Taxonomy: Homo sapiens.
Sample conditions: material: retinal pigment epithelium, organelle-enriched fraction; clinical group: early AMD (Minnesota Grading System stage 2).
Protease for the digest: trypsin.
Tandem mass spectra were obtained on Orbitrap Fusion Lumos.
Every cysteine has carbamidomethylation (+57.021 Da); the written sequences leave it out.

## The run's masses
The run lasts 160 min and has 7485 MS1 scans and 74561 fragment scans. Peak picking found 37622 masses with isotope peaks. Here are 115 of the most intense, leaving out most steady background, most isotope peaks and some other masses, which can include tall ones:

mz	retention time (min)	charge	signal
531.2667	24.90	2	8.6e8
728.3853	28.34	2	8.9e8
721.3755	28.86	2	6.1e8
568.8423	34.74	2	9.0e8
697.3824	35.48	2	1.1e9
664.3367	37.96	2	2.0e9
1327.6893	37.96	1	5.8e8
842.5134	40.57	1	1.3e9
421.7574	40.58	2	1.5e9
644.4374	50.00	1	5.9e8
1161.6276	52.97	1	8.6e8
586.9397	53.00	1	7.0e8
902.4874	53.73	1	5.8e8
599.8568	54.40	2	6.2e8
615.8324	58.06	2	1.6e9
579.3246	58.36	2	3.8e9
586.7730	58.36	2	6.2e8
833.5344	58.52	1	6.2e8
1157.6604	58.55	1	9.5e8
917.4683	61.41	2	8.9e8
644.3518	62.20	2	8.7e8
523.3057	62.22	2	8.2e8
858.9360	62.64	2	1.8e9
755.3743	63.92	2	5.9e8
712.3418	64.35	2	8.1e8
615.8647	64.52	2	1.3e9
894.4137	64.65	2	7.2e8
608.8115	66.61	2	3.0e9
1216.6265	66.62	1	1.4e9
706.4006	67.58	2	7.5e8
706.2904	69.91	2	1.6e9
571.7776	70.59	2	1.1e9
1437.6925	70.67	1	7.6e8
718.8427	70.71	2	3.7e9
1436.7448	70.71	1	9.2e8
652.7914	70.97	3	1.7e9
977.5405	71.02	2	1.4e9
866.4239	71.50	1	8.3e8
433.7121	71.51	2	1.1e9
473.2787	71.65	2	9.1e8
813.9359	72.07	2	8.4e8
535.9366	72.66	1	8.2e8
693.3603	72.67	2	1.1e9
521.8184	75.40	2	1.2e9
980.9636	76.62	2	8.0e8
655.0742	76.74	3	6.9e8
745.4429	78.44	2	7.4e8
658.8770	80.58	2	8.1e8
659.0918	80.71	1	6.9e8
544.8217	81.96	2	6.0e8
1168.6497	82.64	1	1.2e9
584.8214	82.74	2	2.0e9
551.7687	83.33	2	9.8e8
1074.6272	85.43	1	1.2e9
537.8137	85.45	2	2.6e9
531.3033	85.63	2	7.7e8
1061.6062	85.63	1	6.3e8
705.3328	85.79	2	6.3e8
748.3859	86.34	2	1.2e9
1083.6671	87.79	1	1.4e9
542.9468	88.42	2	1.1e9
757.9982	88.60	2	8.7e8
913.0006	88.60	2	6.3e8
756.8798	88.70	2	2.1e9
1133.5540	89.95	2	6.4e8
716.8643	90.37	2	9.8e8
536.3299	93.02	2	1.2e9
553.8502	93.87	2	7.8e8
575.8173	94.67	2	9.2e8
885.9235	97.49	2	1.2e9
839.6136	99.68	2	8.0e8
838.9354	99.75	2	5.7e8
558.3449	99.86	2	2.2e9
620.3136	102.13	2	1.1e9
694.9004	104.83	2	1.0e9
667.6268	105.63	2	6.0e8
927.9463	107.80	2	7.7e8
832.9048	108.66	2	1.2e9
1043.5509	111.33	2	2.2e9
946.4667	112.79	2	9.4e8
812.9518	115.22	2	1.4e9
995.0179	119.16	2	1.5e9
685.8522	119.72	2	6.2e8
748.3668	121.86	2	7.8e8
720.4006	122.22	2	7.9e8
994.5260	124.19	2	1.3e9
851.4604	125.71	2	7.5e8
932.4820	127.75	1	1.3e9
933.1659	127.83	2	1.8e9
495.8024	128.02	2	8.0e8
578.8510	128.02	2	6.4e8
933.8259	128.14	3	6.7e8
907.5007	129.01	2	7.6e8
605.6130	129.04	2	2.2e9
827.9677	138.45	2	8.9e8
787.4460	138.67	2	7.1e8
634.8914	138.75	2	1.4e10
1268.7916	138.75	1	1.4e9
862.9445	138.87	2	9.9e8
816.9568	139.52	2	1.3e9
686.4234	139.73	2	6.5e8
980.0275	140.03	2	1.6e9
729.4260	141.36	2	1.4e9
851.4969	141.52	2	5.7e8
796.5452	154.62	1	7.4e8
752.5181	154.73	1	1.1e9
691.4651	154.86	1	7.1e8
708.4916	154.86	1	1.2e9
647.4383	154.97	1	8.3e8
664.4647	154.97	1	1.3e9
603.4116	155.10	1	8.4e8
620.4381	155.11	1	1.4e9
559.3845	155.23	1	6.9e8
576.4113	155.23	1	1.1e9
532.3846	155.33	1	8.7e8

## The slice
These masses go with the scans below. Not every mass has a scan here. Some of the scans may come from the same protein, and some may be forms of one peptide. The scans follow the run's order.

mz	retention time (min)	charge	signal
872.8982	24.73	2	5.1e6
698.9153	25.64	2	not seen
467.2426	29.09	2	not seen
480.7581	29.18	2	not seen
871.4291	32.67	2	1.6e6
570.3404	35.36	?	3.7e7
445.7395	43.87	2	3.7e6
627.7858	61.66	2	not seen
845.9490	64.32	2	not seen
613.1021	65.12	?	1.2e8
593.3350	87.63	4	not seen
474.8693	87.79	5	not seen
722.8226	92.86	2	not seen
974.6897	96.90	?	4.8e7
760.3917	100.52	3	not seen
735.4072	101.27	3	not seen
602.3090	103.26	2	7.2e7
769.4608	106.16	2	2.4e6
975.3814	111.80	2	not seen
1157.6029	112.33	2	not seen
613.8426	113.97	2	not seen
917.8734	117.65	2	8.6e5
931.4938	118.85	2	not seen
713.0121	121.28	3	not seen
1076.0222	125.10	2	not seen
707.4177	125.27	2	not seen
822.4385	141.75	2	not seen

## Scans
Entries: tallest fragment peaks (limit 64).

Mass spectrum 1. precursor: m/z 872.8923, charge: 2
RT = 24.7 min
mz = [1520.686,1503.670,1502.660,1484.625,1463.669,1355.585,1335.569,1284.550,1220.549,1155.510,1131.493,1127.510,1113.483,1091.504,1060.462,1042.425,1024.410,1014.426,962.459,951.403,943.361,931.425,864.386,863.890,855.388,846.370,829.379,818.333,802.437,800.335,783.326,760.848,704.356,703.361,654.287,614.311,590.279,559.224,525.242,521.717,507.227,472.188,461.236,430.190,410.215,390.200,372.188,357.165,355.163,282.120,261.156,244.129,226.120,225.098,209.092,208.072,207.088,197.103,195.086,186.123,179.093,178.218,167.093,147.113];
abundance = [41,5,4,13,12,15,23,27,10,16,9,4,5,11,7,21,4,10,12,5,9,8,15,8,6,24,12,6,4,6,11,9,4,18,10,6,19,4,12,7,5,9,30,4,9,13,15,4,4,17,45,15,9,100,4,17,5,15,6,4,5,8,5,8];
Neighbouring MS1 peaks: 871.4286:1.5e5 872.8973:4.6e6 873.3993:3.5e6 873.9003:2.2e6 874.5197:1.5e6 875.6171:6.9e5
Explained peaks: 225.10 b2; 261.16 y2; 1520.69 y13; 461.24 y4; 1284.55 b11; 1335.57 y11; 1042.43 b9; 590.28 y5; 703.36 y6; 282.12 b3; 1155.51 b10; 864.39 prec-NH3++; 1355.59 b12; 244.13 y2-NH3; 372.19 y3-H2O; 197.10 a2; 1484.63 b13; 390.20 y3; 1463.67 y12; 962.46 y8; 525.24 b5; 829.38 y14++; 1091.50 y9; 783.33 b7; 1220.55 y10; 654.29 b6; 1014.43 a9; 760.85 y13++; 410.22 b4; 472.19 b8++; 943.36 b8; 863.89 prec-H2O++; 147.11 y1; 521.72 b9++; 195.09 int. HG; 207.09 b2-H2O; 167.09 int. HG-CO; 1503.67 y13-NH3; 507.23 b5-H2O; 802.44 y7; 430.19 int. GKDE; 1024.41 b9-H2O; 1127.51 a10; 186.12 int. GK
Matches:
1. SHGKDEECVLEAENK (0.99)
From: B-cell receptor-associated protein 29 (BCAP29, Q9UHQ4)

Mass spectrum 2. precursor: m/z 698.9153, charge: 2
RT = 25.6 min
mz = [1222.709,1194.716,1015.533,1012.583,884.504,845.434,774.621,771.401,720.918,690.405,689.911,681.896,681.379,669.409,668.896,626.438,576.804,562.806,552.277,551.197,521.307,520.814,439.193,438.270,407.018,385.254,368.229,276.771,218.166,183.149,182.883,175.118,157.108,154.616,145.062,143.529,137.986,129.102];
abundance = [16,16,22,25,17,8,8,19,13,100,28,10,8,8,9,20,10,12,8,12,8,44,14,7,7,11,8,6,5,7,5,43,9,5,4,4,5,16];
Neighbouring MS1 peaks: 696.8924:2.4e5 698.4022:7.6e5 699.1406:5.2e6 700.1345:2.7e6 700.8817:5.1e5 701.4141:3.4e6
Explained peaks: 690.41 prec-NH3++; 520.81 y8++; 175.12 y1; 689.91 prec-H2O++; 1012.58 b8; 626.44 y5; 771.40 b6; 884.50 y7; 1194.72 a10; 1222.71 b10; 385.25 y3; 157.11 y1-H2O; 368.23 y3-NH3
Matches:
1. KLDREEIKPIR (0.99)
From: Carnitine O-palmitoyltransferase 1, liver isoform (CPT1A, P50416)

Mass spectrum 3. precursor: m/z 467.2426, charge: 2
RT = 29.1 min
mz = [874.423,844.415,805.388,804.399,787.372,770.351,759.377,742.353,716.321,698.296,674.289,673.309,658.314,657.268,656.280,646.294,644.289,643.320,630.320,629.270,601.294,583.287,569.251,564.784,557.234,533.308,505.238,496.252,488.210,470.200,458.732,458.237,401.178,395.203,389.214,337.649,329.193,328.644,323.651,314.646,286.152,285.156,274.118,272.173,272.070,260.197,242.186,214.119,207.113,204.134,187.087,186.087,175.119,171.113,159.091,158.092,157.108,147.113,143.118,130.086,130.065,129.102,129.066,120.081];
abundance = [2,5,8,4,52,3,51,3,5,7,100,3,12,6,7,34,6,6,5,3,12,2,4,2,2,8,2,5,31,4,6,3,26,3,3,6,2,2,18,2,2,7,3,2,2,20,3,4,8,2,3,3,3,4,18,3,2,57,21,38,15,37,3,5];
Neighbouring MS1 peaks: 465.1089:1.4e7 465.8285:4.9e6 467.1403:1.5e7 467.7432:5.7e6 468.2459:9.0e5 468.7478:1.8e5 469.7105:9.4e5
Explained peaks: 674.29 b5; 147.11 y1; 787.37 b6; 759.38 a6; 130.09 y1-NH3; 129.10 y1-H2O; 646.29 a5; 488.21 b4; 401.18 b3; 260.20 y2; 159.09 immonium W; 533.31 y4; 656.28 b5-H2O; 657.27 b5-NH3; 337.65 b5++; 458.73 prec-NH3++; 630.32 y5-H2O; 470.20 b4-H2O; 274.12 int. SW; 242.19 y2-H2O; 770.35 b6-NH3; 458.24 prec-H2O++; 286.15 b2; 328.64 b5-H2O++
Matches:
1. REDSWLK (0.98)
From: Protein NipSnap homolog 2 (NIPSNAP2, O75323)

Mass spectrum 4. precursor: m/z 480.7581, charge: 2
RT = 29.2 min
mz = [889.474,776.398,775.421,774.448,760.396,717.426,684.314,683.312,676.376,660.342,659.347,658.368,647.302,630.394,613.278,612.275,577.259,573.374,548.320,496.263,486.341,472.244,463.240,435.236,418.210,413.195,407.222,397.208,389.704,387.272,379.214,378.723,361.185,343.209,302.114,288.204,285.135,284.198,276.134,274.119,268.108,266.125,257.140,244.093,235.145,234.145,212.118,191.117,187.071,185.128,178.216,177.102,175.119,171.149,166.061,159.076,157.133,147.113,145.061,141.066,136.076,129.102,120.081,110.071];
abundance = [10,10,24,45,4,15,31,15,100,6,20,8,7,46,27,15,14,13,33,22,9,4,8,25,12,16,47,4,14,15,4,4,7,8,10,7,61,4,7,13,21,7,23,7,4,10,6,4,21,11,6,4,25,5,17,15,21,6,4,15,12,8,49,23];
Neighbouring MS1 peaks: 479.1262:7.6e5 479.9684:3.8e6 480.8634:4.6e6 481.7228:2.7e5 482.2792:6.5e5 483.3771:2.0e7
Explained peaks: 630.39 y6; 774.45 y8; 175.12 y1; 187.07 b2; 159.08 a2; 387.27 y3; 717.43 y7; 573.37 y5; 889.47 y9; 486.34 y4; 244.09 b3; 288.20 y2; 472.24 prec-NH3++; 378.72 y8-H2O++; 379.21 y8-NH3++
Matches:
1. ADGSGSVVLR (0.99)
From: Prolow-density lipoprotein receptor-related protein 1 (LRP1, Q07954)

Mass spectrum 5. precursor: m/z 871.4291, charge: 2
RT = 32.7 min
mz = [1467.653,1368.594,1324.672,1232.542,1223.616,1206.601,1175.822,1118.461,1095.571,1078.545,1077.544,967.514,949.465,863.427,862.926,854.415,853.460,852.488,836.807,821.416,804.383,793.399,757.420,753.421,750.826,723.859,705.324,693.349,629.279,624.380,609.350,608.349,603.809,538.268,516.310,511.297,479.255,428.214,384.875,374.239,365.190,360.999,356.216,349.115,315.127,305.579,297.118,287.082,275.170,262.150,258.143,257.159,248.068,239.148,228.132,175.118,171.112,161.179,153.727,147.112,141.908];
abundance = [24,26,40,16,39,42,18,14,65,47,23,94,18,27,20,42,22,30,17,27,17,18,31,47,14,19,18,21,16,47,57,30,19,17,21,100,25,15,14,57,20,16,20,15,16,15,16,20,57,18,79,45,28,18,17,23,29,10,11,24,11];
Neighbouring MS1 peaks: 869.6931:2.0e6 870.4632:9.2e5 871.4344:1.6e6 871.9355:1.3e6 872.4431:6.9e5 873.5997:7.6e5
Explained peaks: 511.30 y4; 967.51 y8; 258.14 b3; 1095.57 y9; 275.17 y2; 374.24 y3; 1078.55 y9-NH3; 753.42 y6; 624.38 y5; 257.16 y2-H2O; 1206.60 y10-NH3; 1324.67 y11; 1223.62 y10; 852.49 y7; 171.11 b2; 248.07 int. SC; 863.43 prec-NH3++ iso1; 1368.59 b12; 479.26 int. VELH; 147.11 y1; 1077.54 y9-H2O; 365.19 int. HVQ; 862.93 prec-NH3++; 603.81 y10-NH3++; 228.13 int. VQ; 349.12 int. SCT; 1118.46 b10
Matches:
1. IGSCTQQDVELHVQK (0.99)
From: Aspartate--tRNA ligase, cytoplasmic (DARS1, P14868)

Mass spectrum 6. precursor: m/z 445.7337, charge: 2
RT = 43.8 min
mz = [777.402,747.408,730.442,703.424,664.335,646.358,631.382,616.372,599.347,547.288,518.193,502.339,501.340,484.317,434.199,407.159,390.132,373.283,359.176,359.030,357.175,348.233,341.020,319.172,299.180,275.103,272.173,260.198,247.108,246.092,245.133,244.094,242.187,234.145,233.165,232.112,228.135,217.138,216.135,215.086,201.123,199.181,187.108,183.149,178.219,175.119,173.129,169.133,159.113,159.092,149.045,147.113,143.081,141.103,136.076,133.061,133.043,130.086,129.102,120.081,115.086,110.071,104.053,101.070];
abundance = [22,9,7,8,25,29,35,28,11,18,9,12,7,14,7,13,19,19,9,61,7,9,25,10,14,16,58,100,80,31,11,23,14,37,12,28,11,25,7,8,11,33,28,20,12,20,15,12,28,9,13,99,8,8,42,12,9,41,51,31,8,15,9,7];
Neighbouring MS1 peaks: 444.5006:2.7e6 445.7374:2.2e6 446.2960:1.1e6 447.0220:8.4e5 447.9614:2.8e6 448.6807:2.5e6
Explained peaks: 260.20 y2; 147.11 y1; 247.11 a2; 129.10 y1-H2O; 136.08 immonium Y; 130.09 y1-NH3; 616.37 y5; 390.13 b3; 373.28 y3; 275.10 b2; 242.19 y2-H2O; 484.32 y4-NH3; 407.16 int. YDQ; 599.35 y5-NH3; 518.19 b4; 501.34 y4; 101.07 immonium Q
Matches:
1. (pyro)-EYDQLLK (0.75)
From: B-cell receptor-associated protein 29 (BCAP29, Q9UHQ4), if the peptide is right

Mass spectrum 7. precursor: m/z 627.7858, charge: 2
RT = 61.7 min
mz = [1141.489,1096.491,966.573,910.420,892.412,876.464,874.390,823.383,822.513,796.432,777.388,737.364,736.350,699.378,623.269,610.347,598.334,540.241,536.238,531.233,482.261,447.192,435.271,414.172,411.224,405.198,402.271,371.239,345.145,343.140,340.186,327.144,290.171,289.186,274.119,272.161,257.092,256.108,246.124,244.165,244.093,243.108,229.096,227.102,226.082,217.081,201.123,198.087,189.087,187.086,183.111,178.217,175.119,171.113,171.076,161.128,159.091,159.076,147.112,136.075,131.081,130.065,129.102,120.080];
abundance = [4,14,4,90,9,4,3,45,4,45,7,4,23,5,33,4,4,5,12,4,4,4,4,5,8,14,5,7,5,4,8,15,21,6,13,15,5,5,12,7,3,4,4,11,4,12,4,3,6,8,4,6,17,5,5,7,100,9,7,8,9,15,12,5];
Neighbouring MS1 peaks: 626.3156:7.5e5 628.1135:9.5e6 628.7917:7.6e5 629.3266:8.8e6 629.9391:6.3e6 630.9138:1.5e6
Explained peaks: 159.09 immonium W; 910.42 y8; 823.38 y7; 623.27 y5; 736.35 y6; 290.17 y2; 272.16 y2-H2O; 327.14 b3-H2O; 1096.49 y9; 405.20 y3; 274.12 int. SW; 246.12 int. SW-CO; 129.10 y1-H2O; 536.24 y4; 131.08 a2; 892.41 y8-H2O; 159.08 b2; 147.11 y1; 414.17 b4-H2O; 256.11 int. SW-H2O; 540.24 y9-NH3++; 201.12 int. SL; 447.19 y8-NH3++; 183.11 int. SL-H2O
Matches:
1. ASWSSLSMDE(me)K (0.90)
From: Cytochrome c oxidase subunit 4 isoform 1, mitochondrial (COX4I1, P13073)

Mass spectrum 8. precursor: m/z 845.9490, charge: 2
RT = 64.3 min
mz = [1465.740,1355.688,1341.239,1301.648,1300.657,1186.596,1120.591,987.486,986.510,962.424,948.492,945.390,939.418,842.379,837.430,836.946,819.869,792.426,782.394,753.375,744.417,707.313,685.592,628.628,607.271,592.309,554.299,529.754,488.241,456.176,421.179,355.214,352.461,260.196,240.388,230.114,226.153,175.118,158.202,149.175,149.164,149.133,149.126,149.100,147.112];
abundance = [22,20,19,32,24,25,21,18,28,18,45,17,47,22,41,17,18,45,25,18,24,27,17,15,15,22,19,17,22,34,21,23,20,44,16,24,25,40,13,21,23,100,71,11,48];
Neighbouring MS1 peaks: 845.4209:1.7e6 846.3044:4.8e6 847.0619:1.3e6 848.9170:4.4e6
Explained peaks: 147.11 y1; 792.43 y7; 260.20 y2; 837.43 prec-NH3++; 1301.65 y12-NH3; 986.51 b9; 226.15 b2; 782.39 b7-H2O; 1300.66 b12; 355.21 b3-H2O; 592.31 y5; 1465.74 y13; 836.95 prec-H2O++
Matches:
1. KPFQANNVSLSNMIK (0.99)
From: Non-lysosomal glucosylceramidase (GBA2, Q9HCG7)

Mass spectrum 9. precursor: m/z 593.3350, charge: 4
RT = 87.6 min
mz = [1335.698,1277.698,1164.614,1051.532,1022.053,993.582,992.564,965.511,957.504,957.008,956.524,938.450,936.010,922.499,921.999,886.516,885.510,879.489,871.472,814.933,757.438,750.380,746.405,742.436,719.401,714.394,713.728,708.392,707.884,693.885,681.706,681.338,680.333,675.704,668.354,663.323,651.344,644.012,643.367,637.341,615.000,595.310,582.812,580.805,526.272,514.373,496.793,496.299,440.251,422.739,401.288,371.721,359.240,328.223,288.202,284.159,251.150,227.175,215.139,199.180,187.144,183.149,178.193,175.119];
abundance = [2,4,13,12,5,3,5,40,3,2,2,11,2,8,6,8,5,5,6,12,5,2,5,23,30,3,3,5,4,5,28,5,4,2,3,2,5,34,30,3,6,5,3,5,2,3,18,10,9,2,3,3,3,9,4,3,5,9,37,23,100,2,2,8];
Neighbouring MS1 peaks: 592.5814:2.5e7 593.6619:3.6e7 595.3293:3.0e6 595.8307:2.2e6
Explained peaks: 187.14 a2; 965.51 y16++; 215.14 b2; 644.01 y16+++; 643.37 y5; 719.40 y18+++; 681.71 y17+++; 199.18 int. LL-CO; 742.44 y6; 496.79 y8++; 814.93 y13++; 496.30 y4; 440.25 y7++; 328.22 b3; 227.18 int. LL; 922.50 y15++ iso1; 175.12 y1; 615.00 y15+++; 922.00 y15++; 871.47 y14++; 879.49 y7; 251.15 int. LH; 1022.05 y17++; 746.41 y12++; 288.20 y2; 957.50 y16-NH3++ iso1; 371.72 y6++; 359.24 y3; 668.35 y11++; 957.01 y16-NH3++; 1335.70 y11
Matches:
1. TLLISTLHRPMDLHVFHALR (0.99)
From: Prolow-density lipoprotein receptor-related protein 1 (LRP1, Q07954)
Probable second peptide in the scan: LDGHGTVPLGADQILLR (3+), giving 401.29 y3; 514.37 y4; 680.33 b7; 885.51 y8

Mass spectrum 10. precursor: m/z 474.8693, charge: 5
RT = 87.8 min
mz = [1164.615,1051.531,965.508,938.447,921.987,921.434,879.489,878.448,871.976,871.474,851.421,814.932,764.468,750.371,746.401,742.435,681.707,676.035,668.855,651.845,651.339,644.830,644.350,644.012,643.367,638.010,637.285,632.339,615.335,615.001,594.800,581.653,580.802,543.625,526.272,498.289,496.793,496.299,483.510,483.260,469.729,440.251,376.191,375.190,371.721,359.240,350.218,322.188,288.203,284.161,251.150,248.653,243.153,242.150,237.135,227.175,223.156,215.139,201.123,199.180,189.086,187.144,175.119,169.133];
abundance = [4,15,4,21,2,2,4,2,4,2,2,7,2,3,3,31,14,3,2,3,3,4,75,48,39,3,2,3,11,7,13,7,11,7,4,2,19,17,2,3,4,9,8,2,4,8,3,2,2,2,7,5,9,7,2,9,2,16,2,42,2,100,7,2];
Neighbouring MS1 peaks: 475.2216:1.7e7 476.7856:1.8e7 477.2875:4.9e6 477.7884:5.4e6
The same neutral mass as scan 9, at another charge and at about the same time. The peaks in common include that scan's y8++, y12++, y13++, y14++, y15+++, y16++, y16+++ and y17+++.
Explained peaks: 187.14 a2; 644.35 y16+++ iso1; 644.01 y16+++; 199.18 int. LL-CO; 643.37 y5; 742.44 y6; 496.79 y8++; 496.30 y4; 215.14 b2; 681.71 y17+++; 615.34 y15+++ iso1; 227.18 int. LL; 440.25 y7++; 359.24 y3; 175.12 y1; 814.93 y13++; 251.15 int. LH; 615.00 y15+++; 248.65 y4++; 879.49 y7; 871.98 y14++ iso1; 965.51 y16++; 371.72 y6++; 350.22 int. LHV; 746.40 y12++; 288.20 y2; 871.47 y14++; 322.19 y5++; 201.12 int. IS; 223.16 int. LH-CO; 189.09 int. ST; 237.14 int. HV
Matches:
1. TLLISTLHRPMDLHVFHALR (0.99)
From: Prolow-density lipoprotein receptor-related protein 1 (LRP1, Q07954)

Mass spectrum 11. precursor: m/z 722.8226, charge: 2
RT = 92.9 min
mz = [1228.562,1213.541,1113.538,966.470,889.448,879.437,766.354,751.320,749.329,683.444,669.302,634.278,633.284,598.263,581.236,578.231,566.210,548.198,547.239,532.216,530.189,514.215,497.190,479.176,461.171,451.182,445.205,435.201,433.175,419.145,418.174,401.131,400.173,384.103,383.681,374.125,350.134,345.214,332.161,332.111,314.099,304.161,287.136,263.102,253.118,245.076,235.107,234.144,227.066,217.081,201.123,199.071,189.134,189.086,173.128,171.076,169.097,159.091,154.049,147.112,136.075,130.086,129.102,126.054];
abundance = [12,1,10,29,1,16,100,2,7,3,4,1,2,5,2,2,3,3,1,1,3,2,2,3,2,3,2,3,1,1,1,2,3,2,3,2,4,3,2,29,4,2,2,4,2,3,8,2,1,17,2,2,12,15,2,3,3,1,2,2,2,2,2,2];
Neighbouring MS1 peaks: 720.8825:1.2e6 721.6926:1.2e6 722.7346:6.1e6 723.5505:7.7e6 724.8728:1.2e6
Explained peaks: 766.35 y6; 966.47 y8; 332.11 b3; 217.08 b2; 879.44 y7; 189.09 a2; 189.13 y1; 1228.56 y10; 1113.54 y9; 235.11 int. FS; 749.33 y6-NH3; 598.26 y4; 263.10 int. DF; 669.30 y5; 314.10 b3-H2O; 350.13 int. DFS; 479.18 b4; 435.20 y3; 383.68 y6++; 566.21 b5; 451.18 a4; 548.20 b5-H2O; 169.10 int. PA; 245.08 int. ED; 287.14 y2-NH3; 201.12 int. SL; 173.13 int. SL-CO; 581.24 y4-NH3; 461.17 b4-H2O; 136.08 immonium Y; 304.16 y2; 199.07 b2-H2O; 578.23 int. PAYMD; 332.16 int. PAY; 227.07 int. ED-H2O; 418.17 y3-NH3
Matches:
1. SEDFSLPAYMDR(me) (0.90)
From: Cytochrome c oxidase subunit 4 isoform 1, mitochondrial (COX4I1, P13073)

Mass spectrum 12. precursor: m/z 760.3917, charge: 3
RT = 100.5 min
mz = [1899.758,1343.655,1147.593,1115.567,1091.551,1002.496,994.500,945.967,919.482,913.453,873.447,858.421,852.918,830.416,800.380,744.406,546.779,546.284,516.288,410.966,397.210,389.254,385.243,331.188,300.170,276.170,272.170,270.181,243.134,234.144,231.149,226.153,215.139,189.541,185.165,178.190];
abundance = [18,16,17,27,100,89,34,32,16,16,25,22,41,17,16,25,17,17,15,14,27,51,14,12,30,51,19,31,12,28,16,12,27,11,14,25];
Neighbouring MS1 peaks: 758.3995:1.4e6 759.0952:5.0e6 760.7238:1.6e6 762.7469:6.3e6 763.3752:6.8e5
Explained peaks: 1091.55 y9; 1002.50 y16++; 276.17 b2; 389.25 b3; 852.92 y14++; 994.50 y8; 945.97 y15++; 300.17 int. LW; 234.14 y2; 397.21 y3; 215.14 int. TL; 546.28 y9++; 1343.66 y11; 226.15 int. PK
Matches:
1. FKLWFTLDHPPKDWAYSK (0.90)
From: NADH-cytochrome b5 reductase 1 (CYB5R1, Q9UHQ9)

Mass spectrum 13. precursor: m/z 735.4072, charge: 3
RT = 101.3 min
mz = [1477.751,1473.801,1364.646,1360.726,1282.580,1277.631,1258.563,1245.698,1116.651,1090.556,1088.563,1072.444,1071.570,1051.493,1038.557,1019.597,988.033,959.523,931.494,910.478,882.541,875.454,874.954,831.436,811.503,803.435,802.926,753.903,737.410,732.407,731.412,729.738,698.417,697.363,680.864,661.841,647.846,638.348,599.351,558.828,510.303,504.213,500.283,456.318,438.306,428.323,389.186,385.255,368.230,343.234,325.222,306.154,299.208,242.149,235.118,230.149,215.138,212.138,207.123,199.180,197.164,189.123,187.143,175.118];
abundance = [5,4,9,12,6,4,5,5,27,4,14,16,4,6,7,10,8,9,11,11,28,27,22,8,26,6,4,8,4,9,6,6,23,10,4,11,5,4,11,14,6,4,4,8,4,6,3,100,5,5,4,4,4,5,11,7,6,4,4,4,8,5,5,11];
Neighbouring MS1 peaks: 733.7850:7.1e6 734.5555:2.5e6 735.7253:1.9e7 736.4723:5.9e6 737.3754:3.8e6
Explained peaks: 385.26 y3; 882.54 y8; 1116.65 y10; 875.45 y16++ iso1; 811.50 y7; 698.42 y6; 874.95 y16++; 1088.56 b10; 558.83 y10++; 1360.73 y12; 931.49 y17++; 235.12 int. PH; 175.12 y1; 661.84 b12++; 599.35 y5; 910.48 b17++; 697.36 b13++; 1019.60 y9; 959.52 b9; 753.90 b14++; 456.32 b4; 831.44 y15++; 988.03 y18++; 230.15 b2; 1038.56 y19++; 428.32 a4; 510.30 y9++; 729.74 prec-NH3+++; 731.41 b7; 803.44 b15++; 215.14 int. TL; 1245.70 y11; 187.14 int. TL-CO; 343.23 b3; 368.23 y3-NH3; 212.14 b2-H2O; 325.22 b3-H2O; 306.15 int. PHA; 207.12 int. PH-CO; 500.28 y4; 1473.80 y13; 737.41 y13++; 438.31 b4-H2O; 802.93 y14++; 680.86 y12++; 389.19 int. ISGM
Matches:
1. KTLISGMIDEPHAIVVDPLR (0.99)
From: Prolow-density lipoprotein receptor-related protein 1 (LRP1, Q07954)

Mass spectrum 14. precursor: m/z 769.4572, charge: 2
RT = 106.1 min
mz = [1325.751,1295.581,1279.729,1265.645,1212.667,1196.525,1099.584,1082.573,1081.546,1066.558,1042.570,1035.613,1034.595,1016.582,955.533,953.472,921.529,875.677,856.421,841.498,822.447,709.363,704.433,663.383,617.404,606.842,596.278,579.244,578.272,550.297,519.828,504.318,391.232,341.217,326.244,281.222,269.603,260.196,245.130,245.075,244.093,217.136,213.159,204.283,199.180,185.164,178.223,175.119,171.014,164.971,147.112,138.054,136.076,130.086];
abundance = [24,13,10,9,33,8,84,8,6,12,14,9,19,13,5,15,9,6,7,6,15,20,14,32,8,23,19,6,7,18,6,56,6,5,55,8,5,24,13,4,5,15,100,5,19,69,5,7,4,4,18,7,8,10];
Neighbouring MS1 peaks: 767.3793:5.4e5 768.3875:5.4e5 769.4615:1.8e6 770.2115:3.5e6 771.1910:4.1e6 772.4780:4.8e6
Explained peaks: 213.16 b2; 1099.58 y10; 185.16 a2; 504.32 y4; 326.24 b3; 1212.67 y11; 663.38 y12++; 1325.75 y12; 260.20 y2; 606.84 y11++; 1034.60 b10; 147.11 y1; 550.30 y10++; 1042.57 y9; 704.43 y6; 1016.58 b10-H2O; 245.13 int. PF; 130.09 y1-NH3; 921.53 b9; 1082.57 y10-NH3; 617.40 y5; 841.50 y7; 955.53 y8
Matches:
1. LVLIGSNHSLPFLK (0.99)
From: Protein transport protein Sec16A (SEC16A, O15027)

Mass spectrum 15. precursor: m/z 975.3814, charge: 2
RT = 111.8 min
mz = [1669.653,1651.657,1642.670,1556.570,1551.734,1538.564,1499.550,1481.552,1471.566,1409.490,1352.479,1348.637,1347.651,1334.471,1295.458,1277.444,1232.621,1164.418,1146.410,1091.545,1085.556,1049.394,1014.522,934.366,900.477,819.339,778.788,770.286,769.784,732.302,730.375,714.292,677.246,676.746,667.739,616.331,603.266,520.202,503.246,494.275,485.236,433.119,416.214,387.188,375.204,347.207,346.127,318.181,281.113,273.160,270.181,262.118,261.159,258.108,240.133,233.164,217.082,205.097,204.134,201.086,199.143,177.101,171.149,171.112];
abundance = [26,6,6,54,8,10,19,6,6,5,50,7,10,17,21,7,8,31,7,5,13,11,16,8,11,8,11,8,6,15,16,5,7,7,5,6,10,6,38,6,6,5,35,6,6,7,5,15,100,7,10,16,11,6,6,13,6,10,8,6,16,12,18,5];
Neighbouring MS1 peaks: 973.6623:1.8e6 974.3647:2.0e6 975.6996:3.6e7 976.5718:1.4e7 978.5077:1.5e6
Explained peaks: 281.11 y2; 1556.57 b14; 1352.48 b12; 1164.42 b10; 1669.65 b15; 1295.46 b11; 1499.55 b13; 1334.47 b12-H2O; 262.12 int. GFG; 318.18 int. FGL; 732.30 b6; 233.16 int. LF-CO; 177.10 int. GF-CO; 1049.39 b9; 261.16 int. LF; 778.79 b14++; 205.10 int. GF; 1538.56 b14-H2O; 603.27 b5; 770.29 b14-H2O++ iso1; 934.37 b8; 819.34 b7; 1146.41 b10-H2O; 677.25 b12++ iso1; 1277.44 b11-H2O; 676.75 b12++; 387.19 b3; 769.78 b14-H2O++; 375.20 int. GFGL; 217.08 int. ES; 1481.55 b13-H2O; 1651.66 b15-H2O; 240.13 b2-H2O; 714.29 b6-H2O; 667.74 b12-H2O++; 171.11 int. GL; 346.13 int. EES; 433.12 int. SDDD
Matches:
1. KEESEESDDDMGFGLFD (0.99)
From: Large ribosomal subunit protein P2 (RPLP2, P05387) (or a close relative)
Probable second peptide in the scan: VVAEGFDFANGINISPDGK (2+), giving 199.14 b2; 204.13 y2; 270.18 b3; 416.21 y4; 503.25 y5; 616.33 y6; 730.38 y7; 900.48 y9; 1014.52 y10; 1085.56 y11; 1232.62 y12; 1347.65 y13

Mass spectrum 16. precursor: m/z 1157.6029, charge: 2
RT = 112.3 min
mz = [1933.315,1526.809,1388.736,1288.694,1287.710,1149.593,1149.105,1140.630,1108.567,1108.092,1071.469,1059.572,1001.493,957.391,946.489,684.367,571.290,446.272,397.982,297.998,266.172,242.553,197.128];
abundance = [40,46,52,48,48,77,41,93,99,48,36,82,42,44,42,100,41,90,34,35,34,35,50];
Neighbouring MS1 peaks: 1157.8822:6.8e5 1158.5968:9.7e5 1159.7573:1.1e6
Explained peaks: 446.27 y4; 1059.57 y10; 1388.74 y13; 197.13 b2; 1108.09 y21++; 1287.71 y12; 1001.49 y19-NH3++; 946.49 y9; 1149.11 prec-NH3++
Matches:
1. VPVFGTSTHTLDISQLGDLGTR (0.90)
From: Protein EFR3 homolog A (EFR3A, Q14156)

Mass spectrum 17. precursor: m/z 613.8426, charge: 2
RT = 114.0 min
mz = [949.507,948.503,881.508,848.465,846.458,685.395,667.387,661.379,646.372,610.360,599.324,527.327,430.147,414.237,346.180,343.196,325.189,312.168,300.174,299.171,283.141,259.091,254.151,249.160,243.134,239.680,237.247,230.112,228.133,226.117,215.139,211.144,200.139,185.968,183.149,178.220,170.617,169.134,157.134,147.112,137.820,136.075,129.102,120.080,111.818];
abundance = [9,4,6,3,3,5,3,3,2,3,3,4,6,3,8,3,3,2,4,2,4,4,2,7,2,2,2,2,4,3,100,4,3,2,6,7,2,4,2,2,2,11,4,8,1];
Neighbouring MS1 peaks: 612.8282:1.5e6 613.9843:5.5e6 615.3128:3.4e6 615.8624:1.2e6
Explained peaks: 215.14 y2; 346.18 y3; 881.51 b9; 685.40 b7; 527.33 b5; 610.36 b6-H2O; 325.19 int. TQL-H2O; 667.39 b7-H2O; 414.24 b4; 343.20 int. TQL; 599.32 y6; 254.15 int. GPV; 157.13 a2; 230.11 int. TQ
Matches:
1. LATQLTGPVMPV (0.99)
From: Large ribosomal subunit protein eL13 (RPL13, P26373)

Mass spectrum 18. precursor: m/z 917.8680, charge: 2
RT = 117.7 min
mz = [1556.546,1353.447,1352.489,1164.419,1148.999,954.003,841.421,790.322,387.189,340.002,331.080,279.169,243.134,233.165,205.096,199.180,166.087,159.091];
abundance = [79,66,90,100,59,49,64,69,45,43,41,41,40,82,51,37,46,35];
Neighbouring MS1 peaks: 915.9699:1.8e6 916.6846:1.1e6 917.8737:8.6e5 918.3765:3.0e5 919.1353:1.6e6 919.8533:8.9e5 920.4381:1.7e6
Against scan 15, the neutral mass is about 115.03 Da lighter. The peaks in common include scan 15's b3, b10, b12 and b14. Shifted by that mass: that scan's y2 to 166.09 (y1 here).
Explained peaks: 1164.42 b10; 1352.49 b12; 1556.55 b14; 166.09 y1; 387.19 b3; 279.17 y2
Matches:
1. KEESEESDDDMGFGLF (0.90)
From: Large ribosomal subunit protein P2 (RPLP2, P05387) (or a close relative)

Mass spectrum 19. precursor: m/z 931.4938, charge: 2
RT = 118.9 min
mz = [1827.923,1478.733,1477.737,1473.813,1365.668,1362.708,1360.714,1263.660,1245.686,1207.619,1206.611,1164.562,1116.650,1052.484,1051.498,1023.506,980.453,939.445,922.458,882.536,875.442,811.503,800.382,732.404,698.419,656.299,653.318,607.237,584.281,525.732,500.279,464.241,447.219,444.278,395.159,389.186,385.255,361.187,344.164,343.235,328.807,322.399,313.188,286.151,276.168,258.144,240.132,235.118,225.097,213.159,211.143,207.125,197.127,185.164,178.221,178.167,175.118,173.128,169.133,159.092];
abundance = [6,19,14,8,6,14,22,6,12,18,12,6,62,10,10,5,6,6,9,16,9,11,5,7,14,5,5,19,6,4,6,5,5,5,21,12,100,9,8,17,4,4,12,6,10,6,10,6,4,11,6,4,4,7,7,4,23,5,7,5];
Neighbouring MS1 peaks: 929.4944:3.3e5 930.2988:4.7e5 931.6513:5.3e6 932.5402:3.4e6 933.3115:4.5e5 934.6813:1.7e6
Relative to scan 13, this peptide measures about 342.23 Da lighter. Recurring here: that scan's y4, y6, y7, y8, y10, y11, y12 and y13. Moved by the same mass: scan 13's b7 to 389.19 (b4 here).
Explained peaks: 385.26 y3; 1116.65 y10; 175.12 y1; 1360.71 y12; 1478.73 b14 iso1; 882.54 y8; 1477.74 b14; 698.42 y6; 1362.71 b13; 1245.69 y11; 389.19 b4; 811.50 y7; 213.16 int. IV; 1051.50 b10; 240.13 b3-H2O; 361.19 a4; 1473.81 y13; 185.16 int. IV-CO; 500.28 y4; 1164.56 b11; 980.45 b9; 258.14 b3; 211.14 int. PL; 1263.66 b12; 235.12 int. PH; 173.13 a2; 207.13 int. PH-CO
Matches:
1. ISGMIDEPHAIVVDPLR (0.99)
From: Prolow-density lipoprotein receptor-related protein 1 (LRP1, Q07954)

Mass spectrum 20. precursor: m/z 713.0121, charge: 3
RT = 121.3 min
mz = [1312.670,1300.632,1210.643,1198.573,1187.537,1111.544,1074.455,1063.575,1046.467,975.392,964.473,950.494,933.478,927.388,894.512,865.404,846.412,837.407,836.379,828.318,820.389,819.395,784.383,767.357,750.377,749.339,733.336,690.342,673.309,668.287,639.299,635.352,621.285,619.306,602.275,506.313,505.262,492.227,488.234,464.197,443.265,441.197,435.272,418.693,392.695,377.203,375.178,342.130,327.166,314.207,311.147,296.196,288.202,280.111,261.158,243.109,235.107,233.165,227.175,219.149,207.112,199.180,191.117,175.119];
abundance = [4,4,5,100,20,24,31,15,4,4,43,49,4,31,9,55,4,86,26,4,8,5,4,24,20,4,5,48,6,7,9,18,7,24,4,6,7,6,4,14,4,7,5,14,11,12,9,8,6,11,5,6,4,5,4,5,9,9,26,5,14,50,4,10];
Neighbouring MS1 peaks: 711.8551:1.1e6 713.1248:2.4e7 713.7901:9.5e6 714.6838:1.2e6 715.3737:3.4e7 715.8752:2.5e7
Explained peaks: 837.41 y7; 199.18 int. LL-CO; 950.49 y8; 690.34 y6; 927.39 b8; 1074.46 b9; 227.18 int. LL; 619.31 y5; 767.36 b7; 1187.54 b10; 1063.58 y9; 377.20 y3; 639.30 b6; 233.17 int. FL-CO; 342.13 int. PED; 820.39 y7-NH3; 668.29 int. PEDPTQ; 441.20 b4; 505.26 y4; 621.29 b6-H2O; 673.31 y6-NH3; 327.17 int. PTQ; 819.40 y7-H2O; 1210.64 y10; 243.11 int. NQ; 602.28 y5-NH3; 1300.63 b11; 488.23 y4-NH3; 1046.47 a9; 261.16 int. FL
Matches:
1. VPEDPTQCFLLFANQTEK (0.99)
From: NADH-cytochrome b5 reductase 1 (CYB5R1, Q9UHQ9)

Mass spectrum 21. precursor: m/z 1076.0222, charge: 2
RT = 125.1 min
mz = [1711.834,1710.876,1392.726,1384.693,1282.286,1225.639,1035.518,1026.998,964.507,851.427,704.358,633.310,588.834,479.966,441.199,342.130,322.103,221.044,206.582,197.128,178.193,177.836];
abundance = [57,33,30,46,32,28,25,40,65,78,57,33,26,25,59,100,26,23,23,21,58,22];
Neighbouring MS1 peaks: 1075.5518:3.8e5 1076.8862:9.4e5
Explained peaks: 342.13 int. PED; 851.43 y7; 964.51 y8; 441.20 b4; 704.36 y6; 1384.69 y11; 1710.88 y14; 633.31 y5; 197.13 b2
Matches:
1. VPEDPTQCFLLFANQTE(me)K (0.35)
From: NADH-cytochrome b5 reductase 1 (CYB5R1, Q9UHQ9), if the peptide is right

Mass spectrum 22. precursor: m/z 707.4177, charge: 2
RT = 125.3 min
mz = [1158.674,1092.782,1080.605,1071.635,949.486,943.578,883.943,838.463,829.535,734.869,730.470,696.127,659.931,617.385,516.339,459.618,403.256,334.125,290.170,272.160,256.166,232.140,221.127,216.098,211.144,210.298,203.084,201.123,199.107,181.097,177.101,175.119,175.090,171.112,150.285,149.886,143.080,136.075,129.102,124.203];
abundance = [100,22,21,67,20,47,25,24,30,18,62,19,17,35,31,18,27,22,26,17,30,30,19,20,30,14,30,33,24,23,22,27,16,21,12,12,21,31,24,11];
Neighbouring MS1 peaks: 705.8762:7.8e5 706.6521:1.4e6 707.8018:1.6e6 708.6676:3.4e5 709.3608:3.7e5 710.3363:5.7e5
Explained peaks: 1158.67 y11; 1071.64 y10; 730.47 y6; 943.58 y8; 617.39 y5; 201.12 int. LS; 516.34 y4; 829.54 y7; 256.17 b3; 403.26 y3; 290.17 y2; 129.10 y1-H2O; 143.08 b2; 216.10 int. SGA; 272.16 y2-H2O
Matches:
1. AALSGANVLTLIE(me)K (0.90)
From: Prolow-density lipoprotein receptor-related protein 1 (LRP1, Q07954)

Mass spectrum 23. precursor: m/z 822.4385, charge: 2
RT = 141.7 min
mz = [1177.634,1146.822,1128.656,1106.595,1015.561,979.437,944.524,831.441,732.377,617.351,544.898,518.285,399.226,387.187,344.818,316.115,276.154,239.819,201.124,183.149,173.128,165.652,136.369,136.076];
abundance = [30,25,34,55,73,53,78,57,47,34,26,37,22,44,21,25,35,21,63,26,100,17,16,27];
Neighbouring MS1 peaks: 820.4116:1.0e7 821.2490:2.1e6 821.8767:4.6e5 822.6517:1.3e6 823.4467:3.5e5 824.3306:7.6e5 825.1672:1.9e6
Explained peaks: no assignments
Matches: unassigned

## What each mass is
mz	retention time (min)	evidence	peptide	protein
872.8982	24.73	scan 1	SHGKDEECVLEAENK	BCAP29
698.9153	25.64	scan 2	KLDREEIKPIR	CPT1A
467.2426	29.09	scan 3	REDSWLK	NIPSNAP2
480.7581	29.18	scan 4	ADGSGSVVLR	LRP1
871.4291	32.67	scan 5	IGSCTQQDVELHVQK	DARS1
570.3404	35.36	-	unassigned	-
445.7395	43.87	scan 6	(pyro)-EYDQLLK (uncertain)	BCAP29, if the peptide is right
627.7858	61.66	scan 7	ASWSSLSMDE(me)K	COX4I1
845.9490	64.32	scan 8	KPFQANNVSLSNMIK	GBA2
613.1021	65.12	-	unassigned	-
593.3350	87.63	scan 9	TLLISTLHRPMDLHVFHALR	LRP1
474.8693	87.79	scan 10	TLLISTLHRPMDLHVFHALR	LRP1
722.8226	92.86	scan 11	SEDFSLPAYMDR(me)	COX4I1
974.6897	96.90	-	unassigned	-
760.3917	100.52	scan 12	FKLWFTLDHPPKDWAYSK	CYB5R1
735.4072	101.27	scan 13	KTLISGMIDEPHAIVVDPLR	LRP1
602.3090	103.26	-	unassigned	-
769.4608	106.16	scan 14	LVLIGSNHSLPFLK	SEC16A
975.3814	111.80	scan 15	KEESEESDDDMGFGLFD	RPLP2 (or a close relative)
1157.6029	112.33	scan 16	VPVFGTSTHTLDISQLGDLGTR	EFR3A
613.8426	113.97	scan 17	LATQLTGPVMPV	RPL13
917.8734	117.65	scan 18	KEESEESDDDMGFGLF	RPLP2 (or a close relative)
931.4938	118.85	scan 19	ISGMIDEPHAIVVDPLR	LRP1
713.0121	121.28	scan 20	VPEDPTQCFLLFANQTEK	CYB5R1
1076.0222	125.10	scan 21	VPEDPTQCFLLFANQTE(me)K (only a guess)	CYB5R1, if the peptide is right
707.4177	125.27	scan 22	AALSGANVLTLIE(me)K	LRP1
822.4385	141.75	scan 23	unassigned	-

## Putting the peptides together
- Scans 4, 9, 10, 13, 19 and 22: 5 peptides of Prolow-density lipoprotein receptor-related protein 1 (LRP1, Q07954). These scans cover residues 1815-1824, 2361-2374, 3266-3285 and 3993-4012 of its 4544 residues.
- Scans 7 and 11: 2 peptides of Cytochrome c oxidase subunit 4 isoform 1, mitochondrial (COX4I1, P13073). These scans cover residues 30-41 and 68-78 of its 169 residues.
- Scans 12 and 20: 2 peptides of NADH-cytochrome b5 reductase 1 (CYB5R1, Q9UHQ9). These scans cover residues 201-218 and 237-254 of its 305 residues. Scan 21 may belong here too.
- Scans 15 and 18: 2 peptides of Large ribosomal subunit protein P2 (RPLP2, P05387). These scans cover residues 99-115 of its 115 residues. Each could also come from a close relative.